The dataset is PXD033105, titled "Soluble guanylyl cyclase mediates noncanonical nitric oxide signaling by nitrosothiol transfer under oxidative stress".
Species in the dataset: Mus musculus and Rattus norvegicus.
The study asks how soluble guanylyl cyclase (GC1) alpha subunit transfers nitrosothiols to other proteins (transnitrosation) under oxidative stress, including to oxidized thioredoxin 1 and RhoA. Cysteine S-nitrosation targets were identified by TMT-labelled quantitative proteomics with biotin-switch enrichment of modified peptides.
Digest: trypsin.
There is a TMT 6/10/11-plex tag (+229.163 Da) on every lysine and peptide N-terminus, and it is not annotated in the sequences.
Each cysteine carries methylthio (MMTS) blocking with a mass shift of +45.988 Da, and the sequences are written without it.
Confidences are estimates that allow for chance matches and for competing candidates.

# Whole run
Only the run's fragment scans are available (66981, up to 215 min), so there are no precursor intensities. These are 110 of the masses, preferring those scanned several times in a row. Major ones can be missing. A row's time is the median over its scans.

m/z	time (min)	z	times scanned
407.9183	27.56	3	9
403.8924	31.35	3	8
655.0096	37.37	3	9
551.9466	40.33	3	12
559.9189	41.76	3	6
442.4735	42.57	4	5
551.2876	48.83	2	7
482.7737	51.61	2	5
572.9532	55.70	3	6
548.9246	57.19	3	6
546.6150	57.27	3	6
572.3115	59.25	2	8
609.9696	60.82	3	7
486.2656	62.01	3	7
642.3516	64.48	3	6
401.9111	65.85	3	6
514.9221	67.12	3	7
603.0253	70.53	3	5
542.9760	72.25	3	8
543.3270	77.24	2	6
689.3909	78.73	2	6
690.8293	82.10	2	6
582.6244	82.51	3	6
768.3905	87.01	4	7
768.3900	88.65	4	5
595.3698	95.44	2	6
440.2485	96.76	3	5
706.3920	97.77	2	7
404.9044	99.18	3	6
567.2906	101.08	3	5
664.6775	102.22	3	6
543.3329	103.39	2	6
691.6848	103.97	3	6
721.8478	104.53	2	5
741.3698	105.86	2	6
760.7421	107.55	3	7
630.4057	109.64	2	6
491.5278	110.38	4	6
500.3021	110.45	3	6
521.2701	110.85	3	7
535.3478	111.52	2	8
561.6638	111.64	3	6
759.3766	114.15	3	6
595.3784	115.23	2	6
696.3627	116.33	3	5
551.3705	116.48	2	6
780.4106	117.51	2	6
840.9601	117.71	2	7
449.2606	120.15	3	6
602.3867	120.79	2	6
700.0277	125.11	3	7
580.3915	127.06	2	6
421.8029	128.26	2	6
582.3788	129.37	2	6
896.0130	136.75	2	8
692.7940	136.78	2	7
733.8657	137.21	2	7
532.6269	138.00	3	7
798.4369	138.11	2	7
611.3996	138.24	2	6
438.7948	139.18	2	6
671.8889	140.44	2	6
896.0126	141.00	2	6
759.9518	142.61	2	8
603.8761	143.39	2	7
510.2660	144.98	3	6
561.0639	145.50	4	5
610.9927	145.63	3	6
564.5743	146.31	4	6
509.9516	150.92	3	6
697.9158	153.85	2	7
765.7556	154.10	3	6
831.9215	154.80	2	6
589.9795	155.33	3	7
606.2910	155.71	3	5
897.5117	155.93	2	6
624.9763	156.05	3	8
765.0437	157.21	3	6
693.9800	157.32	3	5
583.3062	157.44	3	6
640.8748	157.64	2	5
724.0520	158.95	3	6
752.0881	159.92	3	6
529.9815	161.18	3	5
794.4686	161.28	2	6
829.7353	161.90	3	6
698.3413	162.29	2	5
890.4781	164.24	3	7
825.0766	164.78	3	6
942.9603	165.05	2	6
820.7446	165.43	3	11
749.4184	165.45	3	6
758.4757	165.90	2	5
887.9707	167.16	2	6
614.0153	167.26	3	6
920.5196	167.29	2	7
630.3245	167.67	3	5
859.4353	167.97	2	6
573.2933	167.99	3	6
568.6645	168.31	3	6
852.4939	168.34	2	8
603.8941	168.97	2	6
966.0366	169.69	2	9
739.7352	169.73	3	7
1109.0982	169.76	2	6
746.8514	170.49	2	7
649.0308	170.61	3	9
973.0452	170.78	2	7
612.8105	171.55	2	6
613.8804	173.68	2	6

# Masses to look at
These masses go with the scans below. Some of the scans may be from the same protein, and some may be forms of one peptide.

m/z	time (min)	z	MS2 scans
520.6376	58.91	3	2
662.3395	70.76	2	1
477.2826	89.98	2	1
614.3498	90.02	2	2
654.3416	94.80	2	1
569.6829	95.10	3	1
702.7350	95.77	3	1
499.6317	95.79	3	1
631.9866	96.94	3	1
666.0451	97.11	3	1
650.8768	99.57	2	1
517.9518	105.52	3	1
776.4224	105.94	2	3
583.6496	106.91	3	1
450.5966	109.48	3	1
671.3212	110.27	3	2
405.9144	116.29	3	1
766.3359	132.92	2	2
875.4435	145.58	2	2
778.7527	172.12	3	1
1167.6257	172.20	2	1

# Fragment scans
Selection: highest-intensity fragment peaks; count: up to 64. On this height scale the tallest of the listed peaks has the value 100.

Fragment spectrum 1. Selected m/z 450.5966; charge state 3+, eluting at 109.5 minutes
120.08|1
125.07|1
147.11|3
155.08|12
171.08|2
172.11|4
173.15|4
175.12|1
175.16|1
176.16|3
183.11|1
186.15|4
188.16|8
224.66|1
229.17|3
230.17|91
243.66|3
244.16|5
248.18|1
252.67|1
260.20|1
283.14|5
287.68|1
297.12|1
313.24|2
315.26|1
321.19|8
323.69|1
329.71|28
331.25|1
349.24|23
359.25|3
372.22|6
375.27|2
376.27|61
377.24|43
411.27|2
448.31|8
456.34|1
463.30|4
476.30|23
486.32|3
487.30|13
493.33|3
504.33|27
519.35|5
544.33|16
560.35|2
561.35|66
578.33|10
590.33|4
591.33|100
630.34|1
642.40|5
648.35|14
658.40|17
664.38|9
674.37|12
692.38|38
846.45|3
Sequence: FVDTPGQK (0.99)
Protein: Lupus La protein homolog (Ssb, P38656, Rattus norvegicus)
Peak annotations:
- Imm-F, 120.08
- int(PG), 155.08
- cleaved tag, 230.17
- y2-NH3^2, 244.16
- y2^2, 252.67
- int(PGQ), 283.14
- y4-NH3^2, 321.19
- y4^2, 329.71
- a1, 349.24
- y1-NH3, 359.25
- y1, 376.27
- b1, 377.24
- a2, 448.31
- b2, 476.30
- y2-H2O, 486.32
- y2-NH3, 487.30
- y2, 504.33
- y3-NH3, 544.33
- y3, 561.35
- b3, 591.33
- y4, 658.40
- a4, 664.38
- b4-H2O, 674.37
- b4, 692.38
- b6, 846.45

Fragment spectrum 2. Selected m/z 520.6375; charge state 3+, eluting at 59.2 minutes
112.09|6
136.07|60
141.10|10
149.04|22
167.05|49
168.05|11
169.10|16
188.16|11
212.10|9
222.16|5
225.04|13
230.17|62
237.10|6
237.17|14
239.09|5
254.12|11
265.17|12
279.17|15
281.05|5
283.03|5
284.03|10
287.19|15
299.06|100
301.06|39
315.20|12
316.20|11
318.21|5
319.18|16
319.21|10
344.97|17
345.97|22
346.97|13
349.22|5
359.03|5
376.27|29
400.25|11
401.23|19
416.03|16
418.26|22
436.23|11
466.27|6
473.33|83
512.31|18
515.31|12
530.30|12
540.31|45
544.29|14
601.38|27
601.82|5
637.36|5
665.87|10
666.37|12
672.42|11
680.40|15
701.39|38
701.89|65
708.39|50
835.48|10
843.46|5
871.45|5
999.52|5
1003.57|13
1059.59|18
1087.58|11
Sequence: GNRPAYAGAPK (0.99)
Protein: Lupus La protein homolog (Ssb, P38656, Rattus norvegicus)
Peak annotations:
- Imm-R-NH3, 112.09
- Imm-Y, 136.07
- cleaved tag, 230.17
- y2^2, 237.17
- b3^2, 279.17
- b1, 287.19
- b4-NH3^2, 319.18
- y1, 376.27
- b2, 401.23
- b6-NH3^2, 436.23
- y2, 473.33
- b3-NH3, 540.31
- b9^2, 544.29
- y4, 601.38
- y10^2, 637.36
- y5, 672.42
- b5-NH3, 708.39
- y6, 835.48
- b6-NH3, 871.45
- b8-NH3, 999.52
- y8, 1003.57
- a9, 1059.59
- b9, 1087.58

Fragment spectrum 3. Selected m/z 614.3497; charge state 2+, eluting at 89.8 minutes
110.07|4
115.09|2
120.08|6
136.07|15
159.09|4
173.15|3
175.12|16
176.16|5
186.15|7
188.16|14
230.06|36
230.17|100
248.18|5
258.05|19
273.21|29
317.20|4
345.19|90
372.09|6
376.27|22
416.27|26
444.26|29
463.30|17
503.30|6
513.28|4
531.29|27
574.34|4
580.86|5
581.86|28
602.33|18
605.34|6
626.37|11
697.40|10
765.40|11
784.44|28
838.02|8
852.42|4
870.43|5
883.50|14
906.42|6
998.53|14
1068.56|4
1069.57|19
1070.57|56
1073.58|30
Sequence: DVSAYSK (0.99)
Protein: Plectin (Plec, P30427, Rattus norvegicus)
Peak annotations:
- Imm-Y, 136.07
- cleaved tag, 230.17
- a1, 317.20
- b1, 345.19
- y1, 376.27
- a2, 416.27
- b2, 444.26
- y2, 463.30
- a3, 503.30
- b3-H2O, 513.28
- b3, 531.29
- a4, 574.34
- b4, 602.33
- precursor-H2O^2, 605.34
- y3, 626.37
- y4, 697.40
- b5, 765.40
- y5, 784.44
- b6, 852.42
- y6, 883.50

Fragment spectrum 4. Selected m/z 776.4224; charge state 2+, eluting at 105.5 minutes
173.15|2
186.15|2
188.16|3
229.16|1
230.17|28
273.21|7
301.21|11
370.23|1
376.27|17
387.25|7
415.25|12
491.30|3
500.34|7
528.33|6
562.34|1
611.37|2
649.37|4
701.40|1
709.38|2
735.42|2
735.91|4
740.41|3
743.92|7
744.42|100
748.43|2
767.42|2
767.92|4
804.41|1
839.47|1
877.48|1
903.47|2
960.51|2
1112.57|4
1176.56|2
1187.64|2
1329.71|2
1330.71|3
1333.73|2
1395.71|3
Sequence: ANLM[Oxidation]EVSADK (0.99)
Protein: Lupus La protein homolog (Ssb, P38656, Rattus norvegicus)
Peak annotations:
- cleaved tag, 230.17
- a1, 273.21
- b1, 301.21
- y1, 376.27
- a2, 387.25
- b2, 415.25
- y2, 491.30
- a3, 500.34
- b3, 528.33
- y3, 562.34
- b4-CH4SO, 611.37
- y4, 649.37
- b5-CH4SO, 740.41
- precursor-CH4SO^2, 744.42
- y5, 748.43
- precursor-H2O^2, 767.42
- precursor-H2O^2 M+1, 767.92
- b5, 804.41
- b6-CH4SO, 839.47
- y6, 877.48
- b6, 903.47
- y7-CH4SO, 960.51
- b9-CH4SO, 1112.57
- b9, 1176.56
- y9-CH4SO, 1187.64

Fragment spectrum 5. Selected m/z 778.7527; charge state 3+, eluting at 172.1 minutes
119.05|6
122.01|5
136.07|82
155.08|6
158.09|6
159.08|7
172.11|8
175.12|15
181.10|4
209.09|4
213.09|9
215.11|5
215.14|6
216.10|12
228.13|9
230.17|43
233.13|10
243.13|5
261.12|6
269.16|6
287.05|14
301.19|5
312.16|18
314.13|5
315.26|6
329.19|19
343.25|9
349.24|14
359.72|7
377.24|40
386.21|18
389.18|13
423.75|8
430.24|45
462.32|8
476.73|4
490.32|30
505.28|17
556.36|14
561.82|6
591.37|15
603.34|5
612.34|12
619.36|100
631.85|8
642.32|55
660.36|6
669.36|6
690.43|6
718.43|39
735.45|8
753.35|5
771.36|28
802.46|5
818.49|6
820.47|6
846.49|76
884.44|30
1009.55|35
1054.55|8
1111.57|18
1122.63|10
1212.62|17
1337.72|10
Sequence: FLEVQYLTGGLIEPDTPGR (0.99)
Protein: Plectin (Plec, P30427, Rattus norvegicus)
Peak annotations:
- Imm-Y, 136.07
- int(PG), 155.08
- y1-NH3, 158.09
- int(TG), 159.08
- y1, 175.12
- int(PD), 213.09
- y2-NH3, 215.11
- int(LT), 215.14
- int(TGG), 216.10
- int(VQ), 228.13
- cleaved tag, 230.17
- int(LE), 243.13
- y3-NH3, 312.16
- int(PDT), 314.13
- y3, 329.19
- a1, 349.24
- b1, 377.24
- y4, 430.24
- a2, 462.32
- b2, 490.32
- a3, 591.37
- b3, 619.36
- y6, 642.32
- a4, 690.43
- b4, 718.43
- y7-H2O, 753.35
- y7, 771.36
- a5, 818.49
- b5, 846.49
- y8, 884.44
- b6, 1009.55
- y10, 1054.55
- y11, 1111.57
- b7, 1122.63
- y12, 1212.62
- b10, 1337.72

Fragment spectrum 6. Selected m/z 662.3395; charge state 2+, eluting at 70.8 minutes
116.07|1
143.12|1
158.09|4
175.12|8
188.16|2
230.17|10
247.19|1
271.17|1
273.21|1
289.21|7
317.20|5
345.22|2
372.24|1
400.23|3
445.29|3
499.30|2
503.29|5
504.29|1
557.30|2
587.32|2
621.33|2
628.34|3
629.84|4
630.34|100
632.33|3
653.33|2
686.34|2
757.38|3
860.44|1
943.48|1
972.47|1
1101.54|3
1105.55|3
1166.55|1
Sequence: SM[Oxidation]VEEGTGLR (0.99)
Protein: Plectin (Plec, P30427, Rattus norvegicus)
Peak annotations:
- y1-NH3, 158.09
- y1, 175.12
- cleaved tag, 230.17
- y2-NH3, 271.17
- a1, 289.21
- b1, 317.20
- y3, 345.22
- b2-CH4SO, 400.23
- b3-CH4SO, 499.30
- y5, 503.29
- b4-CH4SO, 628.34
- precursor-CH4SO^2, 630.34
- y6, 632.33
- precursor-H2O^2, 653.33
- b5-CH4SO, 757.38
- y8, 860.44
- y9-CH4SO, 943.48

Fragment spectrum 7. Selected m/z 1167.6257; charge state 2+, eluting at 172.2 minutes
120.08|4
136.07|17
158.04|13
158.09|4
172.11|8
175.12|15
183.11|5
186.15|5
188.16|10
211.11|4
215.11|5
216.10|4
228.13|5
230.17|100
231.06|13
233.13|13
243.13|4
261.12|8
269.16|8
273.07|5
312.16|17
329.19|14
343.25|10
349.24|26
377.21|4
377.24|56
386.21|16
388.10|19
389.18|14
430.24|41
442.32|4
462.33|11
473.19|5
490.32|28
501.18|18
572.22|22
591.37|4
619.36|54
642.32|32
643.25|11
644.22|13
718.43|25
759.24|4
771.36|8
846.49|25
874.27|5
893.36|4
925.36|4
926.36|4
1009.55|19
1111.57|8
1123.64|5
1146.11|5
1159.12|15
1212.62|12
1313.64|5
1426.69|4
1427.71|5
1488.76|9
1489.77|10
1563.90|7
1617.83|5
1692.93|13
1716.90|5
Same neutral mass as scan 5, at another charge and at about the same time. Shared peaks include scan 5's b6, y1, y3, y4, y6, y7, y11 and y12.
Sequence: FLEVQYLTGGLIEPDTPGR (0.99)
Protein: Plectin (Plec, P30427, Rattus norvegicus)
Peak annotations:
- Imm-F, 120.08
- Imm-Y, 136.07
- y1-NH3, 158.09
- y1, 175.12
- y2-NH3, 215.11
- int(TGG), 216.10
- int(VQ), 228.13
- cleaved tag, 230.17
- int(LE), 243.13
- y3-NH3, 312.16
- y3, 329.19
- a1, 349.24
- b1, 377.24
- y4, 430.24
- a2, 462.33
- b2, 490.32
- a3, 591.37
- b3, 619.36
- y6, 642.32
- b4, 718.43
- y7, 771.36
- b5, 846.49
- b6, 1009.55
- y11, 1111.57
- precursor-NH3^2, 1159.12
- y12, 1212.62
- y14, 1488.76
- y14 M+1, 1489.77
- b12, 1563.90
- b13, 1692.93

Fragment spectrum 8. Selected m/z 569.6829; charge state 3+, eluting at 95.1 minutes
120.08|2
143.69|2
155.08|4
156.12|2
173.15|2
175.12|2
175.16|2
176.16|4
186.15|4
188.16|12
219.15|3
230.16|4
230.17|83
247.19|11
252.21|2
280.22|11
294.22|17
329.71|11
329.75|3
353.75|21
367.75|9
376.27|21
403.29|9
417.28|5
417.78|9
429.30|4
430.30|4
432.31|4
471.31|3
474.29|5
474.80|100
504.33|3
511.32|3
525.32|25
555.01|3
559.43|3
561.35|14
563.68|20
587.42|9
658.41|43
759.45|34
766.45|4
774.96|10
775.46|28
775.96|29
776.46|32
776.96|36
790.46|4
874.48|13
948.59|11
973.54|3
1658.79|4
Relative to scan 1, this peptide measures about 357.26 Da heavier. The peaks in common include that scan's y1, y2, y3, y4 and y4^2. Moved by the same mass: that scan's b3 to 948.59 (b4 here).
Sequence: KFVDTPGQK (0.99)
Protein: Lupus La protein homolog (Ssb, P38656, Rattus norvegicus)
Peak annotations:
- Imm-F, 120.08
- int(PG), 155.08
- cleaved tag, 230.17
- b1^2, 294.22
- y4^2, 329.71
- b2^2, 367.75
- y1, 376.27
- b3^2, 417.28
- b4^2, 474.80
- y2, 504.33
- b5^2, 525.32
- a1, 559.43
- y3, 561.35
- precursor-H2O^3, 563.68
- b1, 587.42
- y4, 658.41
- y5, 759.45
- y6, 874.48
- b4, 948.59
- y7, 973.54

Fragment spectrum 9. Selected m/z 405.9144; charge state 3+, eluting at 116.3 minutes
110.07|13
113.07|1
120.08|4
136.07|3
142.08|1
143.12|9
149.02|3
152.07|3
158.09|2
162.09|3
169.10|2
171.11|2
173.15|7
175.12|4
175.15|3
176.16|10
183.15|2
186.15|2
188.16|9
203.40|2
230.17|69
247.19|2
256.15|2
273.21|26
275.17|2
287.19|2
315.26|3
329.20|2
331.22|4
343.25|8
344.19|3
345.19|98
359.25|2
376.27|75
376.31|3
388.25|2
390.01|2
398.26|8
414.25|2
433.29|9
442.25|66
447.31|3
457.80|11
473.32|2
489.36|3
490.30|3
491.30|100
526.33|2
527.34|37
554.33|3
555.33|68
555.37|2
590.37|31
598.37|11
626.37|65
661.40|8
Sequence: DPLAVDK (0.99)
Protein: Protein S100-A10 (S100a10, P05943, Rattus norvegicus)
Peak annotations:
- int(AV-CO), 143.12
- int(AV), 171.11
- cleaved tag, 230.17
- b1, 345.19
- y1-NH3, 359.25
- y1, 376.27
- a2, 414.25
- b2, 442.25
- y2, 491.30
- a3, 527.34
- b3, 555.33
- y3, 590.37
- a4, 598.37
- b4, 626.37
- y4, 661.40

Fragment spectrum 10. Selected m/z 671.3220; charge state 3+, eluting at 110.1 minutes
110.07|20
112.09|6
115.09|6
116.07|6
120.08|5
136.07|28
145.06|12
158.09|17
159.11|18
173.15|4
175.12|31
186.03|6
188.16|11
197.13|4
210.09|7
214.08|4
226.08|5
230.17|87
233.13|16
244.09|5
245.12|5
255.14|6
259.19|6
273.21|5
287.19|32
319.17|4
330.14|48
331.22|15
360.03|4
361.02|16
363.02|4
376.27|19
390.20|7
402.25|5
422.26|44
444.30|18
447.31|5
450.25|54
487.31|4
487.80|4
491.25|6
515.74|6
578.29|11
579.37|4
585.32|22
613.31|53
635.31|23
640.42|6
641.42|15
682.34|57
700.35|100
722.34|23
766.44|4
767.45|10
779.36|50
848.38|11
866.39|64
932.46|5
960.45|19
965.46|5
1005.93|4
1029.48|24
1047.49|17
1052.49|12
Sequence: GYYSPYSVSGSGSTAGSR (0.99)
Protein: Plectin (Plec, P30427, Rattus norvegicus)
Peak annotations:
- Imm-R-NH3, 112.09
- Imm-Y, 136.07
- int(SG), 145.06
- y1-NH3, 158.09
- y1, 175.12
- cleaved tag, 230.17
- y2-NH3, 245.12
- a1, 259.19
- b1, 287.19
- y3, 319.17
- y4, 390.20
- a2, 422.26
- b2, 450.25
- y5, 491.25
- y6, 578.29
- a3, 585.32
- b3, 613.31
- y7, 635.31
- b4-H2O, 682.34
- b4, 700.35
- y8, 722.34
- y9, 779.36
- y10-H2O, 848.38
- y10, 866.39
- a6, 932.46
- b6, 960.45
- y11, 965.46
- b7-H2O, 1029.48
- b7, 1047.49
- y12, 1052.49

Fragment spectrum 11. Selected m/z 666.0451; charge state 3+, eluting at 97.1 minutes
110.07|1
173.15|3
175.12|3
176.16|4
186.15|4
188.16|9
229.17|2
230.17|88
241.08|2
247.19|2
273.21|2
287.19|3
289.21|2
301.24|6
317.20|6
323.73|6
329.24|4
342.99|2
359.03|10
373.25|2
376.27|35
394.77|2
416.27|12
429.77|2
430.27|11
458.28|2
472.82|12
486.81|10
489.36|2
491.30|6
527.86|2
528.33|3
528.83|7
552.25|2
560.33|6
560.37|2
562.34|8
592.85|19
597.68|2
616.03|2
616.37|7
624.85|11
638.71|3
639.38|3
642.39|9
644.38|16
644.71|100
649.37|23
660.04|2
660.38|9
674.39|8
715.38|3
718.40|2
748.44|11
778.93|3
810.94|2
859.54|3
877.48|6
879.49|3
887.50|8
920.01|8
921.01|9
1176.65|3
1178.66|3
Compared with scan 4, the neutral mass is about 444.28 Da heavier. Recurring here: scan 4's y1, y2, y3, y4, y5 and y6. Shifted by that mass: scan 4's b2 to 859.54 (b4 here).
Sequence: SKANLM[Oxidation]EVSADK (0.99)
Protein: Lupus La protein homolog (Ssb, P38656, Rattus norvegicus)
Peak annotations:
- cleaved tag, 230.17
- a1, 289.21
- b1, 317.20
- b3^2, 373.25
- y1, 376.27
- b4^2, 430.27
- b5^2, 486.81
- y2, 491.30
- b6^2, 560.33
- y3, 562.34
- b7^2, 624.85
- precursor-CH4SO^3, 644.71
- y4, 649.37
- precursor-H2O^3, 660.04
- b8^2, 674.39
- y5, 748.44
- b11^2, 810.94
- b4, 859.54
- y6, 877.48

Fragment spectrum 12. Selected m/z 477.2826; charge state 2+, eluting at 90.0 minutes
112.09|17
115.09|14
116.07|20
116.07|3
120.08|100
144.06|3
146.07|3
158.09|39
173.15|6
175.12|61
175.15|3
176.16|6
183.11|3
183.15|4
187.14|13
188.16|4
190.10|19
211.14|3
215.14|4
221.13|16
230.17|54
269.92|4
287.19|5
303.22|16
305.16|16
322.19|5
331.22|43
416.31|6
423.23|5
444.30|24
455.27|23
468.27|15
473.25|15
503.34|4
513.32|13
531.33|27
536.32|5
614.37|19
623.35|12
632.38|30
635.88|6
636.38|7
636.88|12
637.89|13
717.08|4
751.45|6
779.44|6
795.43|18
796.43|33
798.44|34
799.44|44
Sequence: no peptide assigned

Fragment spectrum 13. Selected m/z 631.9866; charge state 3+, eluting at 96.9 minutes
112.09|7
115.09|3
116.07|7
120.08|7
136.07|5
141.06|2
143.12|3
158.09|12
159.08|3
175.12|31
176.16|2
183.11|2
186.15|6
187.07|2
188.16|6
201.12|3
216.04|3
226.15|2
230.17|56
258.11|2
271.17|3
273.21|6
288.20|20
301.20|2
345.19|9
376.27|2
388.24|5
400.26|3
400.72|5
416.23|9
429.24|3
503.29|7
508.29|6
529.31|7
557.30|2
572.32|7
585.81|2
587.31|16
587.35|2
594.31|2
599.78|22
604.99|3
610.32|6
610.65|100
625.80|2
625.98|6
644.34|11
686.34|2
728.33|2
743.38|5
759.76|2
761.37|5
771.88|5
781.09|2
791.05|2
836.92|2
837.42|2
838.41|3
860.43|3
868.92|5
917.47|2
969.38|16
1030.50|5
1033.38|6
Sequence: DALDRSM[Oxidation]VEEGTGLR (0.99)
Protein: Plectin (Plec, P30427, Rattus norvegicus)
Peak annotations:
- Imm-R-NH3, 112.09
- y1-NH3, 158.09
- y1, 175.12
- cleaved tag, 230.17
- y2-NH3, 271.17
- y2, 288.20
- b1, 345.19
- a2, 388.24
- b5^2, 400.72
- b2, 416.23
- y4-NH3, 429.24
- y5, 503.29
- b3, 529.31
- precursor-CH4SO^3, 610.65
- y11^2, 625.80
- precursor-H2O^3, 625.98
- b4, 644.34
- y7, 761.37
- b14^2, 860.43
- y10-CH4SO, 1030.50

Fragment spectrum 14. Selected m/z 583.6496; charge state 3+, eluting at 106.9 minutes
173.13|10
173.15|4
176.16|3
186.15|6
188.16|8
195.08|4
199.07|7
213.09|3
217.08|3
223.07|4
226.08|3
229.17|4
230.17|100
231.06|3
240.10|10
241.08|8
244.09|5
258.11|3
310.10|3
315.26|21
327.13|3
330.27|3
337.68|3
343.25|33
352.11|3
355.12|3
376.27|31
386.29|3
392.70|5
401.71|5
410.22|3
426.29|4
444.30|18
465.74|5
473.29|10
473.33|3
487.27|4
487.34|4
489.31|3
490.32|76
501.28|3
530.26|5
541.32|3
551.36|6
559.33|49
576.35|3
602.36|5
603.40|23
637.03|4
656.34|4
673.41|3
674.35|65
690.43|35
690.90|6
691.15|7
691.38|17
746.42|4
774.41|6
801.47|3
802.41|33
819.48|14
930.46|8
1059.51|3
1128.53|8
Sequence: ITDDQQESLNK (0.99)
Protein: Lupus La protein homolog (Ssb, P38656, Rattus norvegicus)
Peak annotations:
- int(TD-H2O), 199.07
- int(TD), 217.08
- cleaved tag, 230.17
- int(DD), 231.06
- int(QE-H2O), 240.10
- int(DQ), 244.09
- int(QE), 258.11
- a1, 315.26
- b1, 343.25
- y1, 376.27
- b2-H2O, 426.29
- b2, 444.30
- y2-NH3, 473.29
- y2, 490.32
- b3-H2O, 541.32
- b3, 559.33
- y3, 603.40
- b4-H2O, 656.34
- y4-NH3, 673.41
- b4, 674.35
- y4, 690.43
- a5, 774.41
- y5-H2O, 801.47
- b5, 802.41
- y5, 819.48
- b6, 930.46
- b7, 1059.51
- b8-H2O, 1128.53

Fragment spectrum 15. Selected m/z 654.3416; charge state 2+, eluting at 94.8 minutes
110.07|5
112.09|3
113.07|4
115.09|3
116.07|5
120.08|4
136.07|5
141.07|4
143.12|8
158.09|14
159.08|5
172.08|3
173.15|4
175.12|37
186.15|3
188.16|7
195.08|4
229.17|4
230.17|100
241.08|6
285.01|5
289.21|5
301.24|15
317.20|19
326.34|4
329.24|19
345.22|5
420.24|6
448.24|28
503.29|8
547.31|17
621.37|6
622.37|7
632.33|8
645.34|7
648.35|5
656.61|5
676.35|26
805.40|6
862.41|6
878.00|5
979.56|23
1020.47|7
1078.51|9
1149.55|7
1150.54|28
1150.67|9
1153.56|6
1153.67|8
Against scan 6, the neutral mass is about 16.00 Da lighter. Recurring here: that scan's b1, y1, y3, y5 and y6.
Sequence: SMVEEGTGLR (0.99)
Protein: Plectin (Plec, P30427, Rattus norvegicus)
Peak annotations:
- Imm-R-NH3, 112.09
- y1-NH3, 158.09
- y1, 175.12
- cleaved tag, 230.17
- a1, 289.21
- b1, 317.20
- y3, 345.22
- a2, 420.24
- b2, 448.24
- y5, 503.29
- b3, 547.31
- y6, 632.33
- precursor-H2O^2, 645.34
- a4, 648.35
- b4, 676.35
- b5, 805.40
- b6, 862.41
- b8, 1020.47

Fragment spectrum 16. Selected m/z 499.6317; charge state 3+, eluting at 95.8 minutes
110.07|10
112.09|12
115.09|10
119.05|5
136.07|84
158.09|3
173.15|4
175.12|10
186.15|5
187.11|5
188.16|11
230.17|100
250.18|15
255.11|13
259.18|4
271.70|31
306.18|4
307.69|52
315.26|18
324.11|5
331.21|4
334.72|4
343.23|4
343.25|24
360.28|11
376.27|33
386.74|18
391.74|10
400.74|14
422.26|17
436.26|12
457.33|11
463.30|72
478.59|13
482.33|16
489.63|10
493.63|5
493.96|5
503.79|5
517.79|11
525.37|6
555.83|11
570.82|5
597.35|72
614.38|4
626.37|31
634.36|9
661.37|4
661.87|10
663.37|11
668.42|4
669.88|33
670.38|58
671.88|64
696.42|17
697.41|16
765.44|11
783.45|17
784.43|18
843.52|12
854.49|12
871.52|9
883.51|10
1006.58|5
Against scan 3, this peptide measures about 269.19 Da heavier. Recurring here: that scan's y1, y2, y3, y4, y5 and y6. Moved by the same mass: that scan's b1 to 614.38 (b3 here), b4 to 871.52 (b6 here).
Sequence: LRDVSAYSK (0.99)
Protein: Plectin (Plec, P30427, Rattus norvegicus)
Peak annotations:
- Imm-R-NH3, 112.09
- Imm-Y, 136.07
- int(VS), 187.11
- cleaved tag, 230.17
- b2^2, 250.18
- b3^2, 307.69
- a1, 315.26
- b1, 343.25
- y1, 376.27
- b5-H2O^2, 391.74
- b5^2, 400.74
- b6^2, 436.26
- y2, 463.30
- b2-NH3, 482.33
- precursor-H2O^3, 493.63
- precursor-H2O^3 M+1, 493.96
- b7^2, 517.79
- b3-NH3, 597.35
- b3, 614.38
- y3, 626.37
- b4-NH3, 696.42
- y4, 697.41
- b5-NH3, 783.45
- y5, 784.43
- a6, 843.52
- b6-NH3, 854.49
- b6, 871.52
- y6, 883.51

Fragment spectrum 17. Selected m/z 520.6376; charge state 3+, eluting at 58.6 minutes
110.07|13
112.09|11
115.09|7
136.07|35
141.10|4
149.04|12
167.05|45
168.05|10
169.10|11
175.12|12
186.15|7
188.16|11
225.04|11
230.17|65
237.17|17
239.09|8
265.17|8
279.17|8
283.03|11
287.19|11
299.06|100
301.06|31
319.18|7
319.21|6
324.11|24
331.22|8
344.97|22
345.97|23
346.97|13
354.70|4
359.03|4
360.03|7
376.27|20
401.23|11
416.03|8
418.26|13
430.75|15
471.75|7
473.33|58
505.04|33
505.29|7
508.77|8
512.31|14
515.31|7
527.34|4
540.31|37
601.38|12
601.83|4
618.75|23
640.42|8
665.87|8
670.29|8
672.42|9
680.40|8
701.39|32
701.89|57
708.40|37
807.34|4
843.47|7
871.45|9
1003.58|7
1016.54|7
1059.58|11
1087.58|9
The same precursor as scan 2. The peaks in common include that scan's b3^2, b9, y1, y2, y2^2, y4, y5 and y8.
Sequence: GNRPAYAGAPK (0.99)
Protein: Lupus La protein homolog (Ssb, P38656, Rattus norvegicus)
Peak annotations:
- Imm-R-NH3, 112.09
- Imm-Y, 136.07
- cleaved tag, 230.17
- y2^2, 237.17
- b3^2, 279.17
- b1, 287.19
- b4-NH3^2, 319.18
- b5-NH3^2, 354.70
- y1, 376.27
- b2, 401.23
- b7-NH3^2, 471.75
- y2, 473.33
- b8^2, 508.77
- y3-NH3, 527.34
- b3-NH3, 540.31
- y4, 601.38
- y5, 672.42
- b5-NH3, 708.40
- b6-NH3, 871.45
- y8, 1003.58
- b8, 1016.54
- a9, 1059.58
- b9, 1087.58

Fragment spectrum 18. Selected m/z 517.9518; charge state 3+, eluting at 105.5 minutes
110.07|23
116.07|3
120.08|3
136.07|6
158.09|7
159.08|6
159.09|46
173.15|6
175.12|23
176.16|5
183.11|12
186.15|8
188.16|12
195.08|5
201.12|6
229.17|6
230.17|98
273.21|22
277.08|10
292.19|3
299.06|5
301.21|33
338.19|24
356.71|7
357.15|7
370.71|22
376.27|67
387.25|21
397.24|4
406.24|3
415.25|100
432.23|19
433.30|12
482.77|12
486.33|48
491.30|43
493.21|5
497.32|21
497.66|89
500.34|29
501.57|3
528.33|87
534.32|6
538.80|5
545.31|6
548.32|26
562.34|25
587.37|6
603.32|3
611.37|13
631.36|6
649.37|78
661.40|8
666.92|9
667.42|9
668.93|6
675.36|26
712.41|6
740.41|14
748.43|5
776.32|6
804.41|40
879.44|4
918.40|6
Same neutral mass as scan 4, in a different charge state and at about the same time. Recurring here: that scan's b2, b3, b5, y1, y2, y3, y4 and y5.
Sequence: ANLM[Oxidation]EVSADK (0.99)
Protein: Lupus La protein homolog (Ssb, P38656, Rattus norvegicus)
Peak annotations:
- int(SA), 159.08
- cleaved tag, 230.17
- a1, 273.21
- int(M[Oxidation]E), 277.08
- b1, 301.21
- y1, 376.27
- a2, 387.25
- b2-H2O, 397.24
- b2, 415.25
- y2, 491.30
- a3, 500.34
- b3, 528.33
- y3-NH3, 545.31
- y3, 562.34
- b4-CH4SO, 611.37
- y4-H2O, 631.36
- y4, 649.37
- b4, 675.36
- b5-CH4SO, 740.41
- y5, 748.43
- b5, 804.41

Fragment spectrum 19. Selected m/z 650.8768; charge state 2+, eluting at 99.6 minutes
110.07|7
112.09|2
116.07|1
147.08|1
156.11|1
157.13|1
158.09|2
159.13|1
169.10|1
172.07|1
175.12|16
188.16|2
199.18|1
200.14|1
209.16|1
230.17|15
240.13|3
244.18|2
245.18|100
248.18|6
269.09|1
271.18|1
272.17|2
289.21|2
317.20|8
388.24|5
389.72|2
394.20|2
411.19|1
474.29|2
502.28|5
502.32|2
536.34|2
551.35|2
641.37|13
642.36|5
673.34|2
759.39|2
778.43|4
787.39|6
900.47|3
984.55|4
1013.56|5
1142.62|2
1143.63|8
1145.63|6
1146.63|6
Sequence: SANNGNLLLR (0.99)
Protein: Lupus La protein homolog (Ssb, P38656, Rattus norvegicus)
Peak annotations:
- Imm-R-NH3, 112.09
- y1-NH3, 158.09
- y1, 175.12
- cleaved tag, 230.17
- y2-NH3, 271.18
- a1, 289.21
- b1, 317.20
- b2, 388.24
- a3, 474.29
- b3, 502.28
- precursor-NH3^2, 642.36
- b5, 673.34
- a6, 759.39
- b6, 787.39
- b7, 900.47
- y9, 984.55
- b8, 1013.56

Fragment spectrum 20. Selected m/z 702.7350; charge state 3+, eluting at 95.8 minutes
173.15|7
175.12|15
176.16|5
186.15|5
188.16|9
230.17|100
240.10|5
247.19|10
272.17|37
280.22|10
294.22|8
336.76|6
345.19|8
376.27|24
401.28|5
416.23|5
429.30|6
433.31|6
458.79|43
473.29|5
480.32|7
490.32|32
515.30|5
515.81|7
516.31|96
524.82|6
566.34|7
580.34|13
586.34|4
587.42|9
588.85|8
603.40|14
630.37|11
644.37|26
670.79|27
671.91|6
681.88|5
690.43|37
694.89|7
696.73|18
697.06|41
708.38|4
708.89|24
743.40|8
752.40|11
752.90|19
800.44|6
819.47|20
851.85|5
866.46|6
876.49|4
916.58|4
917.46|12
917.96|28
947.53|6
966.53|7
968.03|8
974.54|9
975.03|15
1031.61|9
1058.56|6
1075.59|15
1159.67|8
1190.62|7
Compared with scan 14, this peptide measures about 357.26 Da heavier. Recurring here: that scan's y1, y2, y3, y4 and y5. Moved by the same mass: that scan's b3 to 916.58 (b4 here), b4 to 1031.61 (b5 here), b5 to 1159.67 (b6 here).
Sequence: KITDDQQESLNK (0.99)
Protein: Lupus La protein homolog (Ssb, P38656, Rattus norvegicus)
Peak annotations:
- cleaved tag, 230.17
- b1^2, 294.22
- y1, 376.27
- b3^2, 401.28
- b4^2, 458.79
- y2-NH3, 473.29
- y2, 490.32
- b5^2, 516.31
- b6^2, 580.34
- b1, 587.42
- y3, 603.40
- b7^2, 644.37
- y4, 690.43
- precursor-H2O^3, 696.73
- precursor-NH3^3, 697.06
- b8^2, 708.89
- b9-H2O^2, 743.40
- b9^2, 752.40
- y5, 819.47
- b4, 916.58
- y6, 947.53
- b5, 1031.61
- y7-NH3, 1058.56
- y7, 1075.59
- b6, 1159.67
- y8, 1190.62

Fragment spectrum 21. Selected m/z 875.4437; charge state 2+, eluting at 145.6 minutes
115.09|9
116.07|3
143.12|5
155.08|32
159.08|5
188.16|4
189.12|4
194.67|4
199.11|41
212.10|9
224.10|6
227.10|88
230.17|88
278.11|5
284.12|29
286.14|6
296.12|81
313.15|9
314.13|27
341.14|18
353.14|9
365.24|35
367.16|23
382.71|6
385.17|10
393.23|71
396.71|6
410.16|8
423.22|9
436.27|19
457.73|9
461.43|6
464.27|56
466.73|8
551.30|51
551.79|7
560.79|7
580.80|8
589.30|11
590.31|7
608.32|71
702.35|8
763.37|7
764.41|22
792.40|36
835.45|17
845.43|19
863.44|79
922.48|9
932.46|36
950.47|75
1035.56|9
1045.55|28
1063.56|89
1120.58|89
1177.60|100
Sequence: YASGPSASLGGPESAVA (0.99)
Protein: Plectin (Plec, P30427, Rattus norvegicus)
Peak annotations:
- int(GP), 155.08
- int(AS), 159.08
- y2, 189.12
- int(PE-CO), 199.11
- int(GGP), 212.10
- int(PE), 227.10
- cleaved tag, 230.17
- int(GPE), 284.12
- int(PES-H2O), 296.12
- int(ASGP), 313.15
- int(PES), 314.13
- int(GGPE), 341.14
- a1, 365.24
- int(PESA), 385.17
- b1, 393.23
- a2, 436.27
- b2, 464.27
- b3, 551.30
- b4-H2O, 590.31
- b4, 608.32
- a6, 764.41
- b6, 792.40
- a7, 835.45
- b7-H2O, 845.43
- b7, 863.44
- a8, 922.48
- b8-H2O, 932.46
- b8, 950.47
- a9, 1035.56
- b9-H2O, 1045.55
- b9, 1063.56
- b10, 1120.58
- b11, 1177.60

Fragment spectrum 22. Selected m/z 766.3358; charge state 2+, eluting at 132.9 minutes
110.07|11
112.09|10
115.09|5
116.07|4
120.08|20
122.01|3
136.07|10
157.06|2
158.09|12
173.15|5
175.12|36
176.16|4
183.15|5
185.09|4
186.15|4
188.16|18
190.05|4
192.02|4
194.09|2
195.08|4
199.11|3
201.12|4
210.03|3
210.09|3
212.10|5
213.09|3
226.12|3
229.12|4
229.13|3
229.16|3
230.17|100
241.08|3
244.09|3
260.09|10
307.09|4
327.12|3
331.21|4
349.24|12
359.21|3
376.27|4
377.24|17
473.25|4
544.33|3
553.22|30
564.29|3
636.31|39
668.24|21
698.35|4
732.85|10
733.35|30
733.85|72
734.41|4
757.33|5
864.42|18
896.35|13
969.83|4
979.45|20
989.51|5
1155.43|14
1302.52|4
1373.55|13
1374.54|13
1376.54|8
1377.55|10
Sequence: FSGDLDDQTCR (0.99)
Protein: Lupus La protein homolog (Ssb, P38656, Rattus norvegicus)
Peak annotations:
- Imm-R-NH3, 112.09
- Imm-F, 120.08
- y1-NH3, 158.09
- y1, 175.12
- cleaved tag, 230.17
- int(SGD), 260.09
- y2-NH3, 307.09
- a1, 349.24
- b1, 377.24
- y4, 553.22
- b4, 636.31
- y5, 668.24
- precursor-H2O^2, 757.33
- b6, 864.42
- y7, 896.35
- b7, 979.45
- y10, 1155.43

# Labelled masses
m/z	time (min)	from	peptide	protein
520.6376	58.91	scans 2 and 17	GNRPAYAGAPK	Ssb
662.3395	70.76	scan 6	SM[Oxidation]VEEGTGLR	Plec
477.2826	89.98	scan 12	unknown	-
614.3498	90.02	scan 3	DVSAYSK	Plec
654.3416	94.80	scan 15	SMVEEGTGLR	Plec
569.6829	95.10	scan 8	KFVDTPGQK	Ssb
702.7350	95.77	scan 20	KITDDQQESLNK	Ssb
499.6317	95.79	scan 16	LRDVSAYSK	Plec
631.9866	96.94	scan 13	DALDRSM[Oxidation]VEEGTGLR	Plec
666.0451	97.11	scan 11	SKANLM[Oxidation]EVSADK	Ssb
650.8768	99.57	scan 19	SANNGNLLLR	Ssb
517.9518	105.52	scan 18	ANLM[Oxidation]EVSADK	Ssb
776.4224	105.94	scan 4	ANLM[Oxidation]EVSADK	Ssb
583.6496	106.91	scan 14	ITDDQQESLNK	Ssb
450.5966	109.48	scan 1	FVDTPGQK	Ssb
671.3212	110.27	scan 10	GYYSPYSVSGSGSTAGSR	Plec
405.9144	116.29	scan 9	DPLAVDK	S100a10
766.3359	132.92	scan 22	FSGDLDDQTCR	Ssb
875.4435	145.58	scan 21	YASGPSASLGGPESAVA	Plec
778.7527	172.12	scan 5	FLEVQYLTGGLIEPDTPGR	Plec
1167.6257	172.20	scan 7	FLEVQYLTGGLIEPDTPGR	Plec

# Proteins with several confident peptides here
- Scans 1, 2, 4, 8, 11, 14, 17, 18, 19, 20 and 22: 9 peptides of Lupus La protein homolog (Ssb, P38656, Rattus norvegicus). These scans cover residues 75-86, 166-174, 235-245, 287-296, 316-327 and 357-367 of its 415 residues.
- Scans 3, 5, 6, 7, 10, 13, 15, 16 and 21: 7 peptides of Plectin (Plec, P30427, Rattus norvegicus). These scans cover residues 4527-4545, 4565-4573, 4588-4602, 4613-4630 and 4671-4687 of its 4687 residues.